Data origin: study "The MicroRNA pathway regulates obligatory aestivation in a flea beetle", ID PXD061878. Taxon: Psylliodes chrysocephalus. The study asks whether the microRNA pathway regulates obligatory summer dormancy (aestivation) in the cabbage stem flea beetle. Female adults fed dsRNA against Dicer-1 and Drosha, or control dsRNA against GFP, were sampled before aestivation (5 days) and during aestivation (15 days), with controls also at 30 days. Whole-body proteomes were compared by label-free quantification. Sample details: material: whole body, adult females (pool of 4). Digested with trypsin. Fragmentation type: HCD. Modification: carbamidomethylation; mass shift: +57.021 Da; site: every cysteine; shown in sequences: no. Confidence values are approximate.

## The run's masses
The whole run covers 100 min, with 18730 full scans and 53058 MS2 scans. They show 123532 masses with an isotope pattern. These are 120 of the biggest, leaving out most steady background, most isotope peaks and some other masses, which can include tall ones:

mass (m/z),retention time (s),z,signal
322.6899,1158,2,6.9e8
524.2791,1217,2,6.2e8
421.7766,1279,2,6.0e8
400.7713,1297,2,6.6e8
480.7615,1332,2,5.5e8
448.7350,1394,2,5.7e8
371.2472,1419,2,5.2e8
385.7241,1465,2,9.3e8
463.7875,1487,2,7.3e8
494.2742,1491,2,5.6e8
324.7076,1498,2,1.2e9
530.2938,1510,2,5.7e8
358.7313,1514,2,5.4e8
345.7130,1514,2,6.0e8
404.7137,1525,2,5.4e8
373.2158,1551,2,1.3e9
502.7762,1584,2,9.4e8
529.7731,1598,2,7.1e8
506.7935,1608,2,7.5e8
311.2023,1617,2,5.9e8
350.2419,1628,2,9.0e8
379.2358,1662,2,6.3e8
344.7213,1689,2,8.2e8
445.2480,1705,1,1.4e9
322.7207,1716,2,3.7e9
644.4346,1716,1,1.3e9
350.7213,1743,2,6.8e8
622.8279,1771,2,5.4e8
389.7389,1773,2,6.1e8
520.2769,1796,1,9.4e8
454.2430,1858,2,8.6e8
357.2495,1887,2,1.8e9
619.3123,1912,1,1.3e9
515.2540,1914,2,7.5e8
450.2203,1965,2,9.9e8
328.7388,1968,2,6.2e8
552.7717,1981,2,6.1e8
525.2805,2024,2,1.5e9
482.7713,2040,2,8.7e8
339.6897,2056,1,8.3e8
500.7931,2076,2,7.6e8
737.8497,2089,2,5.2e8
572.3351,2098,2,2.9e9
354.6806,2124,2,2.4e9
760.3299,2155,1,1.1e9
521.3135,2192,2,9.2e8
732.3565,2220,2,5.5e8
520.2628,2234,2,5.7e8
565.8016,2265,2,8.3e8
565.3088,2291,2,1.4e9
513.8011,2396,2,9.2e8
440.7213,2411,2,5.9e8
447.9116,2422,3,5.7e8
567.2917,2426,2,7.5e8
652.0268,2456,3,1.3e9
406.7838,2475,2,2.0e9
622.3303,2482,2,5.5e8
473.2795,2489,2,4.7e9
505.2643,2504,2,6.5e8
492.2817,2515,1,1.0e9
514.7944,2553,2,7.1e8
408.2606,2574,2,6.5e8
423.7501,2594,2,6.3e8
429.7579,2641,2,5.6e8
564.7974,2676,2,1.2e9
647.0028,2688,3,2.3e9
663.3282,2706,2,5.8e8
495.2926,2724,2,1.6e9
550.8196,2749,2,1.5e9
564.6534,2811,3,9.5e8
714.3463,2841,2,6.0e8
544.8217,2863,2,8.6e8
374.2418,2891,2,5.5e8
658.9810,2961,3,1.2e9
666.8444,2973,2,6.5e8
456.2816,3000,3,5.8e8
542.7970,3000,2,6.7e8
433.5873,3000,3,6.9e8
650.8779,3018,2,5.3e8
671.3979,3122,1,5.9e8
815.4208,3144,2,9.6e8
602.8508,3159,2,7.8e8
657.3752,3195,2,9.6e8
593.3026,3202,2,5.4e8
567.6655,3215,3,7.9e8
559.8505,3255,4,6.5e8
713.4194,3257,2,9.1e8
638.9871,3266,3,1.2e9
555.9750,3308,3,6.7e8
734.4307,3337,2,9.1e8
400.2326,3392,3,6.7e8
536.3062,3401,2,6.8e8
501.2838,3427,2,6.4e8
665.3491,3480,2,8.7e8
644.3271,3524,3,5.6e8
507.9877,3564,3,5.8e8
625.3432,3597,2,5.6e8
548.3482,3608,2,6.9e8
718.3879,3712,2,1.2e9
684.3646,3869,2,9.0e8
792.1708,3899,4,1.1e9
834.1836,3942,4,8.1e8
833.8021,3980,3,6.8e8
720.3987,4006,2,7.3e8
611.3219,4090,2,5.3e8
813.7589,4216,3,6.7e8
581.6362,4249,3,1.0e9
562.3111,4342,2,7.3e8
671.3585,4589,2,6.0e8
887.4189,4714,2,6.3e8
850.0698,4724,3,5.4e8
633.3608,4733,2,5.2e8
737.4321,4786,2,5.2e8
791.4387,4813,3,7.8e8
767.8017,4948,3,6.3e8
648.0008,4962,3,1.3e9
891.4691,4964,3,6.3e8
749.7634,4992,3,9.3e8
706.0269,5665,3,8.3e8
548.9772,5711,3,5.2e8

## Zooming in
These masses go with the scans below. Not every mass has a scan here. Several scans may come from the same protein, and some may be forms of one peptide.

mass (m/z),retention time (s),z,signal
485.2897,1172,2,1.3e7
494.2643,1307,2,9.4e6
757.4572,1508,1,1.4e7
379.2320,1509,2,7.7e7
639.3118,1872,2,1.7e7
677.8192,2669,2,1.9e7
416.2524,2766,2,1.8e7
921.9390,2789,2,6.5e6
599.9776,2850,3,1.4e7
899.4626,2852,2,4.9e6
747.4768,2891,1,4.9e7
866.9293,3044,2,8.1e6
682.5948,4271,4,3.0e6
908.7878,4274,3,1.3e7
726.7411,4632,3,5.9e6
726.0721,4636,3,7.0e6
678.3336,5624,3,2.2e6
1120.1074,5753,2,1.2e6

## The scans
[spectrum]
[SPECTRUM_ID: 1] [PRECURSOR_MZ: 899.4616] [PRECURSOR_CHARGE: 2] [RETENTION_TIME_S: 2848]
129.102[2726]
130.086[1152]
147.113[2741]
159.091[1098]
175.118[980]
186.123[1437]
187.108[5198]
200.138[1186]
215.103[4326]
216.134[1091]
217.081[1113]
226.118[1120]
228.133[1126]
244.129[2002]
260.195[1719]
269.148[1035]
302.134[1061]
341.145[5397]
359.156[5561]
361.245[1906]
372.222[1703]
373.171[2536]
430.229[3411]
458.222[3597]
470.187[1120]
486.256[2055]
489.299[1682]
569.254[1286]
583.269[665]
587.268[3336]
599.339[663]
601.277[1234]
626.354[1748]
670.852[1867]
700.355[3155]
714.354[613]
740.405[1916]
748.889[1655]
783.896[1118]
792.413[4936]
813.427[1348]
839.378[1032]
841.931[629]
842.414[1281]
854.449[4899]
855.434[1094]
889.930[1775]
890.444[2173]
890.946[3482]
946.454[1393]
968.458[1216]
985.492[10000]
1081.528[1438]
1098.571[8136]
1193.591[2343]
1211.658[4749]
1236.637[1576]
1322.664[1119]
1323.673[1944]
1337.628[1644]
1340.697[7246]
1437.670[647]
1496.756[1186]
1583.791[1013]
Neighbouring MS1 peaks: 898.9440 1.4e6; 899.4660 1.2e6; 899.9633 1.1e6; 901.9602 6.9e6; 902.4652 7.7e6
Ranked matches:
* DVSGVELLMNNHQTLK (confidence 0.99)
Protein: Spectrin beta chain (PSYICH_LOCUS1264, A0A9P0CIG6)
Explained peaks:
129.102	y1-H2O
130.086	y1-NH3
147.113	y1
187.108	a2
215.103	b2
226.118	VSG-H2O internal
244.129	VSG internal
260.195	y2
302.134	b3
341.145	b4-H2O
359.156	b4
361.245	y3
373.171	SGVE internal
430.229	a5
458.222	b5
489.299	y4
569.254	b6-H2O
587.268	b6
626.354	y5
670.852	y11 2+
700.355	b7
740.405	y6
748.889	y13 2+
783.896	y14-NH3 2+
792.413	y14 2+
813.427	b8
854.449	y7
890.444	precursor-H2O 2+
890.946	precursor-NH3 2+
968.458	y8-NH3
985.492	y8
1081.528	y9-NH3
1098.571	y9
1211.658	y10
1323.673	y11-NH3
1340.697	y11
1437.670	b13

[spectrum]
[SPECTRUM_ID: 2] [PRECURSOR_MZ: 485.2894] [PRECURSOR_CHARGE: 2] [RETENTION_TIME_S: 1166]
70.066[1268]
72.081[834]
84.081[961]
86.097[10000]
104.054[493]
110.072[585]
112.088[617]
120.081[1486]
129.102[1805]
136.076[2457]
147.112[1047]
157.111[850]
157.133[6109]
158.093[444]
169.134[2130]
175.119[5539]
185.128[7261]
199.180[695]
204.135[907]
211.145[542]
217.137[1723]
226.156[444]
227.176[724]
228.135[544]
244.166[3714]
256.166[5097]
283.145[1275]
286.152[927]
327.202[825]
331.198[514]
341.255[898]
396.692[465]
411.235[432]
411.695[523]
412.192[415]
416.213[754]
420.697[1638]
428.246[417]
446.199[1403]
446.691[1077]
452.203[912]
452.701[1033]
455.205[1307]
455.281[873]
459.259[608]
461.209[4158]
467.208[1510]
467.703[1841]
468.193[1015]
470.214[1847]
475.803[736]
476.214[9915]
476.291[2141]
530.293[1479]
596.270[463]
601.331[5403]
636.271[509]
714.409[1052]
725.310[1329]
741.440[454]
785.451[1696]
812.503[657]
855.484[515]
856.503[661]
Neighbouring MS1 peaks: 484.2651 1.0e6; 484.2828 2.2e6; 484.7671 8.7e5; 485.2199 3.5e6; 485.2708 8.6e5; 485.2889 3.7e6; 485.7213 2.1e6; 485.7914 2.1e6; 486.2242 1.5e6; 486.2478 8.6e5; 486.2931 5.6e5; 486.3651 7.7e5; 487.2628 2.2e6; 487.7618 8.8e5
Ranked matches:
* LAAIAASQPK (confidence 0.99)
Protein: Spectrin beta chain (PSYICH_LOCUS1264, A0A9P0CIG6)
Explained peaks:
70.066	imm(P)
84.081	imm(K-NH3)
86.097	imm(L/I)
129.102	y1-H2O
147.112	y1
157.133	a2
185.128	b2
226.156	y2-H2O
244.166	y2
256.166	b3
327.202	AAIA internal
459.259	y4
530.293	y5
601.331	y6
714.409	y7
785.451	y8

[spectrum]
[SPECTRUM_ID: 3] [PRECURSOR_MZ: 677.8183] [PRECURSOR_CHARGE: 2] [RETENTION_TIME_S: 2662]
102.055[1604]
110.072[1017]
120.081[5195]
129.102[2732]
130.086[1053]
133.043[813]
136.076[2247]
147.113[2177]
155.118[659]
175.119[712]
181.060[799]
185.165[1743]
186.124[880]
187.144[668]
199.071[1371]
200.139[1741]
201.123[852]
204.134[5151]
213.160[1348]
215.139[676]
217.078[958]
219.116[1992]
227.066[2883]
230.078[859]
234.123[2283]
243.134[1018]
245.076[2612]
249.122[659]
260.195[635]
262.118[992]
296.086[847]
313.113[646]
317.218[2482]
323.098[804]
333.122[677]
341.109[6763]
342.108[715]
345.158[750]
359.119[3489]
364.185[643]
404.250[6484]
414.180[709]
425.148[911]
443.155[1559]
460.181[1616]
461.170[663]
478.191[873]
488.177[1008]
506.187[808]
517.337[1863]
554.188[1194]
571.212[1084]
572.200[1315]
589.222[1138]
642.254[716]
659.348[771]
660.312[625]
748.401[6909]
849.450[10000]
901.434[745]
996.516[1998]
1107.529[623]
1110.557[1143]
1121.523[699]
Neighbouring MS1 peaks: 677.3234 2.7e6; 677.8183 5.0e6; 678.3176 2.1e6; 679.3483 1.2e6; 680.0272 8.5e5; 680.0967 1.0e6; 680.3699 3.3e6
Ranked matches:
* EDNFTACISLGK (confidence 0.99)
Protein: Spectrin beta chain (PSYICH_LOCUS1264, A0A9P0CIG6)
Explained peaks:
102.055	a1
120.081	imm(F)
129.102	y1-H2O
130.086	y1-NH3
133.043	imm(C(cam))
147.113	y1
186.124	y2-H2O
201.123	IS internal
204.134	y2
217.078	a2
227.066	b2-H2O
230.078	DN internal
234.123	NF-CO internal
245.076	b2
249.122	FT internal
262.118	NF internal
317.218	y3
333.122	TAC internal
341.109	b3-H2O
345.158	ACI internal
359.119	b3
404.250	y4
478.191	a4
488.177	b4-H2O
506.187	b4
517.337	y5
589.222	b5-H2O
659.348	y6-H2O
748.401	y7
849.450	y8
996.516	y9
1110.557	y10

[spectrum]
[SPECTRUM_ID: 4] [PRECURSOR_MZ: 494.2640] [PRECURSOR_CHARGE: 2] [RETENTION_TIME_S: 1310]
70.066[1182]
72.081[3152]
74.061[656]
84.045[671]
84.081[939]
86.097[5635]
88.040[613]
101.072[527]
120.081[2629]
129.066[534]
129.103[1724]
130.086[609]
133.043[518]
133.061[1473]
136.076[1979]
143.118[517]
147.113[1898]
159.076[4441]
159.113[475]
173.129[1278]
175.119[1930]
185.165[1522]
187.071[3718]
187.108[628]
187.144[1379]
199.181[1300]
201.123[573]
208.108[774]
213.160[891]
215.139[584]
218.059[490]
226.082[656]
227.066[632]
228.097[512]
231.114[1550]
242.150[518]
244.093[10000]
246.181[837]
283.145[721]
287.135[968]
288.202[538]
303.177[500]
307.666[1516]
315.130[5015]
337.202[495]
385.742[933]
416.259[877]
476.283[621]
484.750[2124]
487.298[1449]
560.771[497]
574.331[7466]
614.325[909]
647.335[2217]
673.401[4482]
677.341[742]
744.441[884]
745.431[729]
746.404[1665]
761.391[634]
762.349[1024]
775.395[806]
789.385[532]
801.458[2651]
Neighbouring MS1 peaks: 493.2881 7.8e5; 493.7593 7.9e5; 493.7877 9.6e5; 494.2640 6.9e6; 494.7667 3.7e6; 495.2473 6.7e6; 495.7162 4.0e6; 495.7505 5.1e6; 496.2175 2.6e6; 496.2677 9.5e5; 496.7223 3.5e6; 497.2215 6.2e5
Ranked matches:
* DAGAVSALQR (confidence 0.99)
Protein: Spectrin beta chain (PSYICH_LOCUS1264, A0A9P0CIG6)
Explained peaks:
72.081	imm(V)
84.045	imm(Q-NH3)
86.097	imm(L/I)
88.040	a1
101.072	imm(Q)
129.066	AG internal
159.076	a2
159.113	VS-CO internal
175.119	y1
187.071	b2
187.108	VS internal
226.082	b3-H2O
242.150	LQ internal
244.093	b3
287.135	a4
303.177	y2
315.130	b4
337.202	y6 2+
416.259	y3
487.298	y4
574.331	y5
673.401	y6
744.441	y7
801.458	y8

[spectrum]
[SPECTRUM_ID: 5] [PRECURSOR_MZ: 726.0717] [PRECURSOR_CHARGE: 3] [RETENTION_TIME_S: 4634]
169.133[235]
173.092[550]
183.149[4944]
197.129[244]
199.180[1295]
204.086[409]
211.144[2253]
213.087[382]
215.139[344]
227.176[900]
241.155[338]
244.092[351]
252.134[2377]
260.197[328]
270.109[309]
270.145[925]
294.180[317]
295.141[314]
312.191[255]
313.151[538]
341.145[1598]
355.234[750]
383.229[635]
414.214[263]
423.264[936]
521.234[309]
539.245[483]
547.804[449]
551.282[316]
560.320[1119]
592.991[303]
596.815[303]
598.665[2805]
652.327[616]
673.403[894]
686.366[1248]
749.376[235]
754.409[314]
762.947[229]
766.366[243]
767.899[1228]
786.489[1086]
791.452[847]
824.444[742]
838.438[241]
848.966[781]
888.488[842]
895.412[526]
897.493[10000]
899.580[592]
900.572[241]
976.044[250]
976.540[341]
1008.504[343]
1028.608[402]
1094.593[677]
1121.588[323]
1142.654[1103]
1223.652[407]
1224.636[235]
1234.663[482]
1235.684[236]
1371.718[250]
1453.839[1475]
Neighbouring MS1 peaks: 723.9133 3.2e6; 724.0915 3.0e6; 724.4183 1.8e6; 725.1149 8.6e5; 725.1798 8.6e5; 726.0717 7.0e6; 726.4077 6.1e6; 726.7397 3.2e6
Ranked matches:
* ATPLPN(deam)GAPTINEILLHYLK (confidence 0.99)
Protein: Nucleolar protein dao-5 (PSYICH_LOCUS6137, A0A9P0CT84)
Explained peaks:
173.092	b2
183.149	PL-CO internal
197.129	TI-H2O internal
199.180	IL-CO internal
211.144	PL internal
213.087	PN(deam) internal
215.139	TI internal
227.176	IL internal
244.092	NE internal
252.134	b3-H2O
260.197	y2
270.109	PN(deam)G internal
270.145	b3
294.180	TPL-H2O internal
312.191	TPL internal
341.145	PN(deam)GA internal
355.234	a4
383.229	b4
414.214	LHY internal
423.264	y3
539.245	PN(deam)GAPT internal
551.282	PLPN(deam)GA internal
560.320	y4
652.327	b7
673.403	y5
762.947	y13 2+
786.489	y6
791.452	y14 2+
848.966	y15 2+
888.488	y16-H2O 2+
897.493	y16 2+
899.580	y7
1028.608	y8
1142.654	y9
1453.839	y12

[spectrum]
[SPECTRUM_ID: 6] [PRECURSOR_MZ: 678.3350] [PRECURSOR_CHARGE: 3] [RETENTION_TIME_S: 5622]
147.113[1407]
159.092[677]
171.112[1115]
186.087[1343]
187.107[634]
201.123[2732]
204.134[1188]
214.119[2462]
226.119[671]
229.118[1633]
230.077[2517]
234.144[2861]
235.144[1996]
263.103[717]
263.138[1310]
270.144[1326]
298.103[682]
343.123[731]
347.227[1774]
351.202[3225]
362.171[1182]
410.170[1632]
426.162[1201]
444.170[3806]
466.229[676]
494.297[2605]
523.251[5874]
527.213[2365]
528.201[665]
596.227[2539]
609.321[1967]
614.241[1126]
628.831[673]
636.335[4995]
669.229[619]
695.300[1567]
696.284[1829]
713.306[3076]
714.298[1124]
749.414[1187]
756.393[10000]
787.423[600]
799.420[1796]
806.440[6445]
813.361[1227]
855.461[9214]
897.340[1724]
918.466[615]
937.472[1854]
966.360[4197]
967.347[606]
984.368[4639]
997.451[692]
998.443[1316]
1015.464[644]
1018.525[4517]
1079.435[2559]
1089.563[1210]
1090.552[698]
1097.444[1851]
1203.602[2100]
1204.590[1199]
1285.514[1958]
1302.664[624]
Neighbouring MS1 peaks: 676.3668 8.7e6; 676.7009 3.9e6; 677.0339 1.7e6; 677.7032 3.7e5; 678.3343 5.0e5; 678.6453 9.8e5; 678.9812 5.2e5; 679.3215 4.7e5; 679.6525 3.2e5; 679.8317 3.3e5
Ranked matches:
* (ac)-ADNTTSVVNAYVFDFLSK (confidence 0.99)
Protein: Nucleolar protein dao-5 (PSYICH_LOCUS6137, A0A9P0CT84)
Explained peaks:
147.113	y1
186.087	NA internal
187.107	SV internal
201.123	LS internal
214.119	VN internal
230.077	DN internal
234.144	y2
235.144	YV-CO internal
263.103	FD internal
263.138	YV internal
343.123	b3
347.227	y3
362.171	VFD internal
410.170	FDF internal
426.162	b4-H2O
444.170	b4
494.297	y4
523.251	FDFL internal
527.213	b5-H2O
528.201	b5-NH3
609.321	y5
614.241	b6-H2O
713.306	b7-H2O
714.298	b7-NH3
756.393	y6
813.361	b8-NH3
855.461	y7
997.451	b10-H2O
998.443	b10-NH3
1015.464	b10
1018.525	y8
1089.563	y9
1203.602	y10
1302.664	y11

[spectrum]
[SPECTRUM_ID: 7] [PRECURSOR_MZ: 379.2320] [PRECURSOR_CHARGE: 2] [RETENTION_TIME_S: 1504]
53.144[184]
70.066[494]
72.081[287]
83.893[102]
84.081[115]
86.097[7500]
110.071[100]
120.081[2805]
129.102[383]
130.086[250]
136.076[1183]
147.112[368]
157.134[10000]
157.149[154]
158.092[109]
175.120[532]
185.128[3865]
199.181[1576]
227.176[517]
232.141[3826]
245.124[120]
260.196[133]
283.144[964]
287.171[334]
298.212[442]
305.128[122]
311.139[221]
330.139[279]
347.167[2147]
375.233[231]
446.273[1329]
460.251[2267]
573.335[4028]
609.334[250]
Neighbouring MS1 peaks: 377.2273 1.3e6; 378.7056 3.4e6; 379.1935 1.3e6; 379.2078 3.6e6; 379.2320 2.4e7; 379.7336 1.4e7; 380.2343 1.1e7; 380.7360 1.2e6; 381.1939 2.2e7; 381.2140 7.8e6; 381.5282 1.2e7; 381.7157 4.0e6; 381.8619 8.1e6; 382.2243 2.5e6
Ranked matches:
* AILIDGR (confidence 0.98)
Protein: Large ribosomal subunit protein uL13 (PSYICH_LOCUS9461, A0A9P0GGL5)
Explained peaks:
86.097	imm(L/I)
157.134	a2
158.092	y1-NH3
175.120	y1
185.128	b2
199.181	IL-CO internal
227.176	IL internal
232.141	y2
287.171	y5 2+
298.212	b3
330.139	y3-NH3
347.167	y3
460.251	y4
573.335	y5

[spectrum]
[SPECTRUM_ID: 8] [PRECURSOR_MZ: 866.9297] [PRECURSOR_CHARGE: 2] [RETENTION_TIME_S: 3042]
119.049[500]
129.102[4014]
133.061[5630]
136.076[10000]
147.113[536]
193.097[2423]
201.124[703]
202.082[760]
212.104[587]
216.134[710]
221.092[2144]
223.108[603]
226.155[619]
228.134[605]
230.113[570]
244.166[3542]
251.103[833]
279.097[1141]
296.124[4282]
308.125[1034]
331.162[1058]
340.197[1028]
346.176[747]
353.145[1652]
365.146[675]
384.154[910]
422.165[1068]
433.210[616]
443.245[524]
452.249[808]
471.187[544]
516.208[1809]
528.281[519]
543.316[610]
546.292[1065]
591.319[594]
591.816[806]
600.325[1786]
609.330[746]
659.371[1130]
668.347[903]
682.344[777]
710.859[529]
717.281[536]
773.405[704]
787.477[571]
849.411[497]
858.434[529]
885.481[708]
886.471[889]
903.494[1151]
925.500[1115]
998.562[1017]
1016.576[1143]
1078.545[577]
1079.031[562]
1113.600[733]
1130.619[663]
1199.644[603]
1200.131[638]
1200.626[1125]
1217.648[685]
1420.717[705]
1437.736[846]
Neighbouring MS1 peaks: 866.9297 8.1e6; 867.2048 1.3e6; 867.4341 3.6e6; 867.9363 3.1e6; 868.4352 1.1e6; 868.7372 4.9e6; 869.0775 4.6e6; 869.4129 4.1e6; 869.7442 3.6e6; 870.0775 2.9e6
Ranked matches:
* QTKPFTSLINSYGYN (confidence 0.99)
Protein: Large ribosomal subunit protein uL13 (PSYICH_LOCUS9461, A0A9P0GGL5)
Explained peaks:
133.061	y1
136.076	imm(Y)
193.097	YG-CO internal
201.124	SL internal
202.082	NS internal
212.104	b2-H2O
221.092	YG internal
223.108	SY-CO internal
226.155	KP internal
228.134	IN internal
230.113	b2
251.103	SY internal
279.097	y2-NH3
296.124	y2
308.125	SYG internal
340.197	b3-H2O
346.176	PFT internal
353.145	y3
365.146	NSY internal
384.154	YGY internal
422.165	NSYG internal
433.210	PFTS internal
443.245	b8-H2O 2+
452.249	b8 2+
471.187	SYGY internal
516.208	y4
546.292	PFTSL internal
600.325	b11-H2O 2+
609.330	b11 2+
659.371	PFTSLI internal
682.344	b12-NH3 2+
710.859	b13-NH3 2+
717.281	y6
885.481	b8-H2O
886.471	b8-NH3
903.494	b8
998.562	b9-H2O
1016.576	b9
1113.600	b10-NH3
1130.619	b10
1199.644	b11-H2O
1200.626	b11-NH3
1217.648	b11
1420.717	b13-NH3
1437.736	b13

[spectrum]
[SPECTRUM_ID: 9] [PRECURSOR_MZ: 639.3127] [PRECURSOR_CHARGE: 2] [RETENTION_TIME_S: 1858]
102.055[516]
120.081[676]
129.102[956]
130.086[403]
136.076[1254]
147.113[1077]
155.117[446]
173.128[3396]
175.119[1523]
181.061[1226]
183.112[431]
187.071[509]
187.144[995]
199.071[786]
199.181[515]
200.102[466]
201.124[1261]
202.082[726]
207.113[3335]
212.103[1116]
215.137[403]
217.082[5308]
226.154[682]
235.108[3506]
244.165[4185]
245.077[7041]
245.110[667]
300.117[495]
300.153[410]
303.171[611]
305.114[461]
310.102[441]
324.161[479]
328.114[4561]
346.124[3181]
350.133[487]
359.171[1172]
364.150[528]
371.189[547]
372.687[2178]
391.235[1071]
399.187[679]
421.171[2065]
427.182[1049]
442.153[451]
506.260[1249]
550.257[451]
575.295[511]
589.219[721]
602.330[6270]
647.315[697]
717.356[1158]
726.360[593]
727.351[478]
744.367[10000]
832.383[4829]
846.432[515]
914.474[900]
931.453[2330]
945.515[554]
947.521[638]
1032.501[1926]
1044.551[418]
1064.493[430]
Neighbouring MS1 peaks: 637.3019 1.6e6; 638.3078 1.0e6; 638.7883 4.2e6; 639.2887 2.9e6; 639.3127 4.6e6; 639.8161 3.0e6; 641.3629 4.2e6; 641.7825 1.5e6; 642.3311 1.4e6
Ranked matches:
* AYEGIPPPYDR (confidence 0.99)
Protein: Large ribosomal subunit protein uL13 (PSYICH_LOCUS9461, A0A9P0GGL5)
Explained peaks:
102.055	imm(E)
136.076	imm(Y)
175.119	y1
207.113	a2
235.108	b2
300.153	EGI internal
324.161	y5 2+
350.133	YEG internal
364.150	b3
372.687	y6 2+
421.171	b4
550.257	y4
647.315	y5
726.360	y6-H2O
744.367	y6
914.474	y8

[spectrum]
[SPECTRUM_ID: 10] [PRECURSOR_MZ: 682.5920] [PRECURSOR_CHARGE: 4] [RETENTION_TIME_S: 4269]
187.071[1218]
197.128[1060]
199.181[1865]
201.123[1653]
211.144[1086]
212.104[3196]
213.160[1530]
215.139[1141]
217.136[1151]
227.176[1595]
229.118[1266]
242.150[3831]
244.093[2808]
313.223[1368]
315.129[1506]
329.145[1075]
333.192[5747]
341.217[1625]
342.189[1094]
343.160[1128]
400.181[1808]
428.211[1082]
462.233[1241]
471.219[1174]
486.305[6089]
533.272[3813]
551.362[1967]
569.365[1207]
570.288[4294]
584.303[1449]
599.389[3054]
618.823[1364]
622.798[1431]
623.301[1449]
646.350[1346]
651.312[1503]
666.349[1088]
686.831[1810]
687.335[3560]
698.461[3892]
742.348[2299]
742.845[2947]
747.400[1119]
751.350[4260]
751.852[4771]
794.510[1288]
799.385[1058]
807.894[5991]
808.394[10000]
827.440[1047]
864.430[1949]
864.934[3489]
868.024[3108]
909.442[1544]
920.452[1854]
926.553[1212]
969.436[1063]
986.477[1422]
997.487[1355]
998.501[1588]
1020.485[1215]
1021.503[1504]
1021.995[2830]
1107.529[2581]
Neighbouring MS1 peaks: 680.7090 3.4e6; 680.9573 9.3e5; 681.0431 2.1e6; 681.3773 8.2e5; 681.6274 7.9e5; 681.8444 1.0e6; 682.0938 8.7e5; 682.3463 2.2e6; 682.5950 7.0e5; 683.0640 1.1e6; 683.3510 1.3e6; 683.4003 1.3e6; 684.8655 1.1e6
Ranked matches:
* VAAVNDIADQLIEAGHSDSATIAEWK selected as M+3 (confidence 0.85)
* VAAVNDIADQ(deam)LIEAGHSDSATIAEWK selected as M+2 (confidence 0.10)
Protein: Spectrin beta chain (PSYICH_LOCUS1264, A0A9P0CIG6)
Explained peaks, taking the likeliest candidate:
242.150	b3
313.223	a4
315.129	ADQ internal
329.145	VND internal
333.192	y2
341.217	b4
343.160	NDI internal
400.181	AVND internal
428.211	IADQ internal
462.233	y3
533.272	y4
570.288	b6
622.798	y11 2+
623.301	y11 2+ 13C
646.350	y5
651.312	y12 2+
666.349	b7-NH3
686.831	y13 2+
687.335	y13 2+ 13C
742.348	y14-H2O 2+
742.845	y14-NH3 2+
747.400	y6
751.350	y14 2+
751.852	y14 2+ 13C
799.385	y15-NH3 2+
807.894	y15 2+
808.394	y15 2+ 13C
864.430	y16 2+
864.934	y16 2+ 13C
997.487	b10
1020.485	y9
1021.503	y19 2+
1107.529	y10

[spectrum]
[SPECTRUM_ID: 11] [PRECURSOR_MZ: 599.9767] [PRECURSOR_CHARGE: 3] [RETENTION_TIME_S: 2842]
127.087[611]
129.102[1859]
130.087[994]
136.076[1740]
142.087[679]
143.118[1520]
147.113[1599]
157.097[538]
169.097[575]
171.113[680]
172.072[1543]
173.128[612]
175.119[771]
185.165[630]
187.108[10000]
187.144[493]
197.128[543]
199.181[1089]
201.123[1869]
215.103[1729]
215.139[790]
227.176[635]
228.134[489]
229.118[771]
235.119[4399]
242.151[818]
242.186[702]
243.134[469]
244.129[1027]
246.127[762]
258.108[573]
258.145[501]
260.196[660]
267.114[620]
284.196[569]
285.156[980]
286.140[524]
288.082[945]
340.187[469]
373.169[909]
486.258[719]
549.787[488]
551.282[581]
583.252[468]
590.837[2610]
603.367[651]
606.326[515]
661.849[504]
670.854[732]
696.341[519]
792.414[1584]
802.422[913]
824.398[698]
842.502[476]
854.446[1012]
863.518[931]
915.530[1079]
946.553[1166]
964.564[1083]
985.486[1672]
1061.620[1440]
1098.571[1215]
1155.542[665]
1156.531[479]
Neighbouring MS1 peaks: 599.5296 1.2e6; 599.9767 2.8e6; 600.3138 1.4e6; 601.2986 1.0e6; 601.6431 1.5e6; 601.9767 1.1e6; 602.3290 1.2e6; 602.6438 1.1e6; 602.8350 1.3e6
Same neutral mass as scan 1, at another charge and at about the same time. Recurring here: scan 1's b2, y1, y2, y7, y8, y9, y11 2+ and y14 2+.
Ranked matches:
* DVSGVELLMNNHQTLK (confidence 0.99)
Protein: Spectrin beta chain (PSYICH_LOCUS1264, A0A9P0CIG6)
Explained peaks:
129.102	y1-H2O
130.087	y1-NH3
147.113	y1
187.108	a2
215.103	b2
242.186	y2-H2O
244.129	VSG internal
260.196	y2
286.140	GVE internal
373.169	SGVE internal
549.787	y9 2+
606.326	y10 2+
661.849	y11-H2O 2+
670.854	y11 2+
792.414	y14 2+
854.446	y7
985.486	y8
1098.571	y9
1155.542	b11-NH3

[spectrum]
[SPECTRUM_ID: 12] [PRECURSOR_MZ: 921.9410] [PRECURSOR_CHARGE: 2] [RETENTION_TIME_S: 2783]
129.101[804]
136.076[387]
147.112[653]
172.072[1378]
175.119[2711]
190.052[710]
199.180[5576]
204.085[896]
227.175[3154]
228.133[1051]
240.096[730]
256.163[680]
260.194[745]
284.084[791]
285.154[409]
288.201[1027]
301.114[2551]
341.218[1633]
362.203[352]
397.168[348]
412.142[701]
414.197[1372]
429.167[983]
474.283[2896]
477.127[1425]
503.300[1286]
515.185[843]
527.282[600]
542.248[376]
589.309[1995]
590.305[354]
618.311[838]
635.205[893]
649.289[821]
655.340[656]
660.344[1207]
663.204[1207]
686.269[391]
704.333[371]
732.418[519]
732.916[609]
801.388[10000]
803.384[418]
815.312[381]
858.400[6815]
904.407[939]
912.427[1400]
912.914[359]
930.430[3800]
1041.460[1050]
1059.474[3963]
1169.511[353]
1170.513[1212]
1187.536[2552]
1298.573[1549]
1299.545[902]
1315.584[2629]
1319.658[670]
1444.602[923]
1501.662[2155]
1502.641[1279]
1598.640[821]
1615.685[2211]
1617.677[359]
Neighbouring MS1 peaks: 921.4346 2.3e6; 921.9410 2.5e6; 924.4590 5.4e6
Ranked matches: unknown

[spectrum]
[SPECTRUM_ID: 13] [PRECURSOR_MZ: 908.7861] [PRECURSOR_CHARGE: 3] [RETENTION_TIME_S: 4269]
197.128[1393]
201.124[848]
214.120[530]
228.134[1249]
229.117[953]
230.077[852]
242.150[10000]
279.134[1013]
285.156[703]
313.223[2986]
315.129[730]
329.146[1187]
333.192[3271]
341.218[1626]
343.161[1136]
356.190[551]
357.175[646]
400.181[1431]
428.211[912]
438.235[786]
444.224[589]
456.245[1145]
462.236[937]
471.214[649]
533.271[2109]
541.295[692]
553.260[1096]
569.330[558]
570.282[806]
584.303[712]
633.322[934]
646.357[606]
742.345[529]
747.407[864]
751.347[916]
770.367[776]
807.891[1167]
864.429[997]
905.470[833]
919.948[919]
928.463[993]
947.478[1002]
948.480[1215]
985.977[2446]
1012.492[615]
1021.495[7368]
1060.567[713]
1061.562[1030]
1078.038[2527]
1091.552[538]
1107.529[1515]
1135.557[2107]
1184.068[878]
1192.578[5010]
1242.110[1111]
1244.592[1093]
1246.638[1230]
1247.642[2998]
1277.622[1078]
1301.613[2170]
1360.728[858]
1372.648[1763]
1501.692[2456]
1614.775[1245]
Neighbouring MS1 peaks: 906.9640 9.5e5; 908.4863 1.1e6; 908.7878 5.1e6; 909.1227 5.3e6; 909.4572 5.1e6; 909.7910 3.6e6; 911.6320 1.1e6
Ranked matches:
* VAAVNDIADQLIEAGHSDSATIAEWK (confidence 0.99)
Protein: Spectrin beta chain (PSYICH_LOCUS1264, A0A9P0CIG6)
Explained peaks:
201.124	DI-CO internal
214.120	VN internal
229.117	DI internal
230.077	ND internal
242.150	b3
285.156	AVN internal
313.223	a4
315.129	ADQ internal
329.146	VND internal
333.192	y2
341.218	b4
343.161	NDI internal
357.175	DQL internal
400.181	AVND internal
428.211	IADQ internal
438.235	b5-NH3
444.224	y3-H2O
462.236	y3
533.271	y4
553.260	b6-NH3
646.357	y5
742.345	y14-H2O 2+
747.407	y6
751.347	y14 2+
807.891	y15 2+
864.429	y16 2+
905.470	y8
919.948	y17-NH3 2+
928.463	y17 2+
985.977	y18 2+
1012.492	y19-H2O 2+
1021.495	y19 2+
1078.038	y20 2+
1107.529	y10
1135.557	y21 2+
1184.068	y22-NH3 2+
1192.578	y22 2+
1242.110	y23 2+
1244.592	y11
1277.622	y24 2+
1301.613	y12
1372.648	y13
1501.692	y14
1614.775	y15

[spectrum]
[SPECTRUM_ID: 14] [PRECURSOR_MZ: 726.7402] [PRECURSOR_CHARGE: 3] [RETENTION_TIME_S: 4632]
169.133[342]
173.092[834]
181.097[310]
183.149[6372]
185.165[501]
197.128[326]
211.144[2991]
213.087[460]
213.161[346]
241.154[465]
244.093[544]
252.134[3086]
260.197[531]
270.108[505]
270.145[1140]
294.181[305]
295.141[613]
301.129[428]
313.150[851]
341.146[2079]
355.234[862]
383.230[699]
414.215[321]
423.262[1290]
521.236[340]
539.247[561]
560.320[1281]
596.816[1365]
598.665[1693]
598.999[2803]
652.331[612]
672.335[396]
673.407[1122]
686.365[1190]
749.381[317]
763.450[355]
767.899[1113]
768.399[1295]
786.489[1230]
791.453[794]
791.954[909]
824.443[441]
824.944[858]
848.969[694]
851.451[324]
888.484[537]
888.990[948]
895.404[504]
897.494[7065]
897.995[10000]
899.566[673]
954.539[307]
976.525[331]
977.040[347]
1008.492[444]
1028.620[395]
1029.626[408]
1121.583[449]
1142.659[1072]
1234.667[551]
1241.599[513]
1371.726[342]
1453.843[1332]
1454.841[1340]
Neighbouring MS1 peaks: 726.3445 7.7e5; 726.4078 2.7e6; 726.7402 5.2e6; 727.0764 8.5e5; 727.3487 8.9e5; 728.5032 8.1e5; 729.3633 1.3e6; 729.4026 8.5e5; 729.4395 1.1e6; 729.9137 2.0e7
Ranked matches:
* ATPLPN(deam)GAPTINEILLHYLK selected as M+2 (confidence 0.90)
Protein: Nucleolar protein dao-5 (PSYICH_LOCUS6137, A0A9P0CT84)
Explained peaks:
173.092	b2
244.093	N(deam)GA internal
252.134	b3-H2O
260.197	y2
270.108	PN(deam)G internal
270.145	b3
341.146	PN(deam)GA internal
355.234	a4
383.230	b4
414.215	LHY internal
423.262	y3
539.247	PN(deam)GAPT internal
560.320	y4
652.331	b7
673.407	y5
786.489	y6
791.453	y14 2+
791.954	y14 2+ 13C
848.969	y15 2+
888.484	y16-H2O 2+
888.990	y16-NH3 2+
897.494	y16 2+
897.995	y16 2+ 13C
899.566	y7
1028.620	y8
1029.626	y8 13C
1142.659	y9
1453.843	y12
1454.841	y12 13C

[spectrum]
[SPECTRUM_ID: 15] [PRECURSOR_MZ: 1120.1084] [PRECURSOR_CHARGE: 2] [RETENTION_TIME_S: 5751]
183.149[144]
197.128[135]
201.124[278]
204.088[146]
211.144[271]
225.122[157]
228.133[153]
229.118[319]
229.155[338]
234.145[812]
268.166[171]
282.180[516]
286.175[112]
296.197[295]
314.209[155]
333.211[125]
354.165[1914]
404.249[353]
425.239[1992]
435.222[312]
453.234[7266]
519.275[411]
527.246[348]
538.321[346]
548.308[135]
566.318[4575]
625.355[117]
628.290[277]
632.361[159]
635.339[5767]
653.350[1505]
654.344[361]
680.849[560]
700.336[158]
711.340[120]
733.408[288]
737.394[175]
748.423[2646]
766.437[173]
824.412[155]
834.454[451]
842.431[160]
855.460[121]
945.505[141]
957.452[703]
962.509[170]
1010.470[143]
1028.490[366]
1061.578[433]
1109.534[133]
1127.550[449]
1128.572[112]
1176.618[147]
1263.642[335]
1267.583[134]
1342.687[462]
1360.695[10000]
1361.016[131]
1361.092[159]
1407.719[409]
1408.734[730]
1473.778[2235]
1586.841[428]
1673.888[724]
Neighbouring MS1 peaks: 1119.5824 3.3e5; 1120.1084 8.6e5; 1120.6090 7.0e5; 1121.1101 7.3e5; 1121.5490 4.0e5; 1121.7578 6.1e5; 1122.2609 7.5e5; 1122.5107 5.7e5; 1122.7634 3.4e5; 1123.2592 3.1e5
Ranked matches: no confident match

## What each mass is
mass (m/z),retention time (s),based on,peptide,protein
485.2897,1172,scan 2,LAAIAASQPK,Spectrin beta chain (A0A9P0CIG6)
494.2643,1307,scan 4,DAGAVSALQR,Spectrin beta chain (A0A9P0CIG6)
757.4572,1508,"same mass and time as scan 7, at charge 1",AILIDGR,Large ribosomal subunit protein uL13 (A0A9P0GGL5)
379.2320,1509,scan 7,AILIDGR,Large ribosomal subunit protein uL13 (A0A9P0GGL5)
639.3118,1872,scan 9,AYEGIPPPYDR,Large ribosomal subunit protein uL13 (A0A9P0GGL5)
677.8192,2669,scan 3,EDNFTACISLGK,Spectrin beta chain (A0A9P0CIG6)
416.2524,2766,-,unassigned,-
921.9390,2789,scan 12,unassigned,-
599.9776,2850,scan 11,DVSGVELLMNNHQTLK,Spectrin beta chain (A0A9P0CIG6)
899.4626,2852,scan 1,DVSGVELLMNNHQTLK,Spectrin beta chain (A0A9P0CIG6)
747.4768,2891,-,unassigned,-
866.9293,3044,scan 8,QTKPFTSLINSYGYN,Large ribosomal subunit protein uL13 (A0A9P0GGL5)
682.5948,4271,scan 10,VAAVNDIADQLIEAGHSDSATIAEWK selected as M+3,Spectrin beta chain (A0A9P0CIG6)
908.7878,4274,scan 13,VAAVNDIADQLIEAGHSDSATIAEWK,Spectrin beta chain (A0A9P0CIG6)
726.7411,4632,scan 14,ATPLPN(deam)GAPTINEILLHYLK selected as M+2,Nucleolar protein dao-5 (A0A9P0CT84)
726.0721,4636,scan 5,ATPLPN(deam)GAPTINEILLHYLK,Nucleolar protein dao-5 (A0A9P0CT84)
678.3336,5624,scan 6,(ac)-ADNTTSVVNAYVFDFLSK,Nucleolar protein dao-5 (A0A9P0CT84)
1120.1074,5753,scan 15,unassigned,-

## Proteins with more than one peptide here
- Scans 1, 2, 3, 4, 10, 11 and 13: 5 peptides of Spectrin beta chain (PSYICH_LOCUS1264, A0A9P0CIG6). These scans cover residues 1755-1780, 1835-1844, 1942-1957, 1964-1975 and 2110-2119 of its 2371 residues.
- Scans 5, 6 and 14: 2 peptides of Nucleolar protein dao-5 (PSYICH_LOCUS6137, A0A9P0CT84). These scans cover residues 2-19 and 34-53 of its 661 residues.
- Scans 7, 8 and 9: 3 peptides of Large ribosomal subunit protein uL13 (PSYICH_LOCUS9461, A0A9P0GGL5). These scans cover residues 8-14, 106-116 and 190-204 of its 204 residues.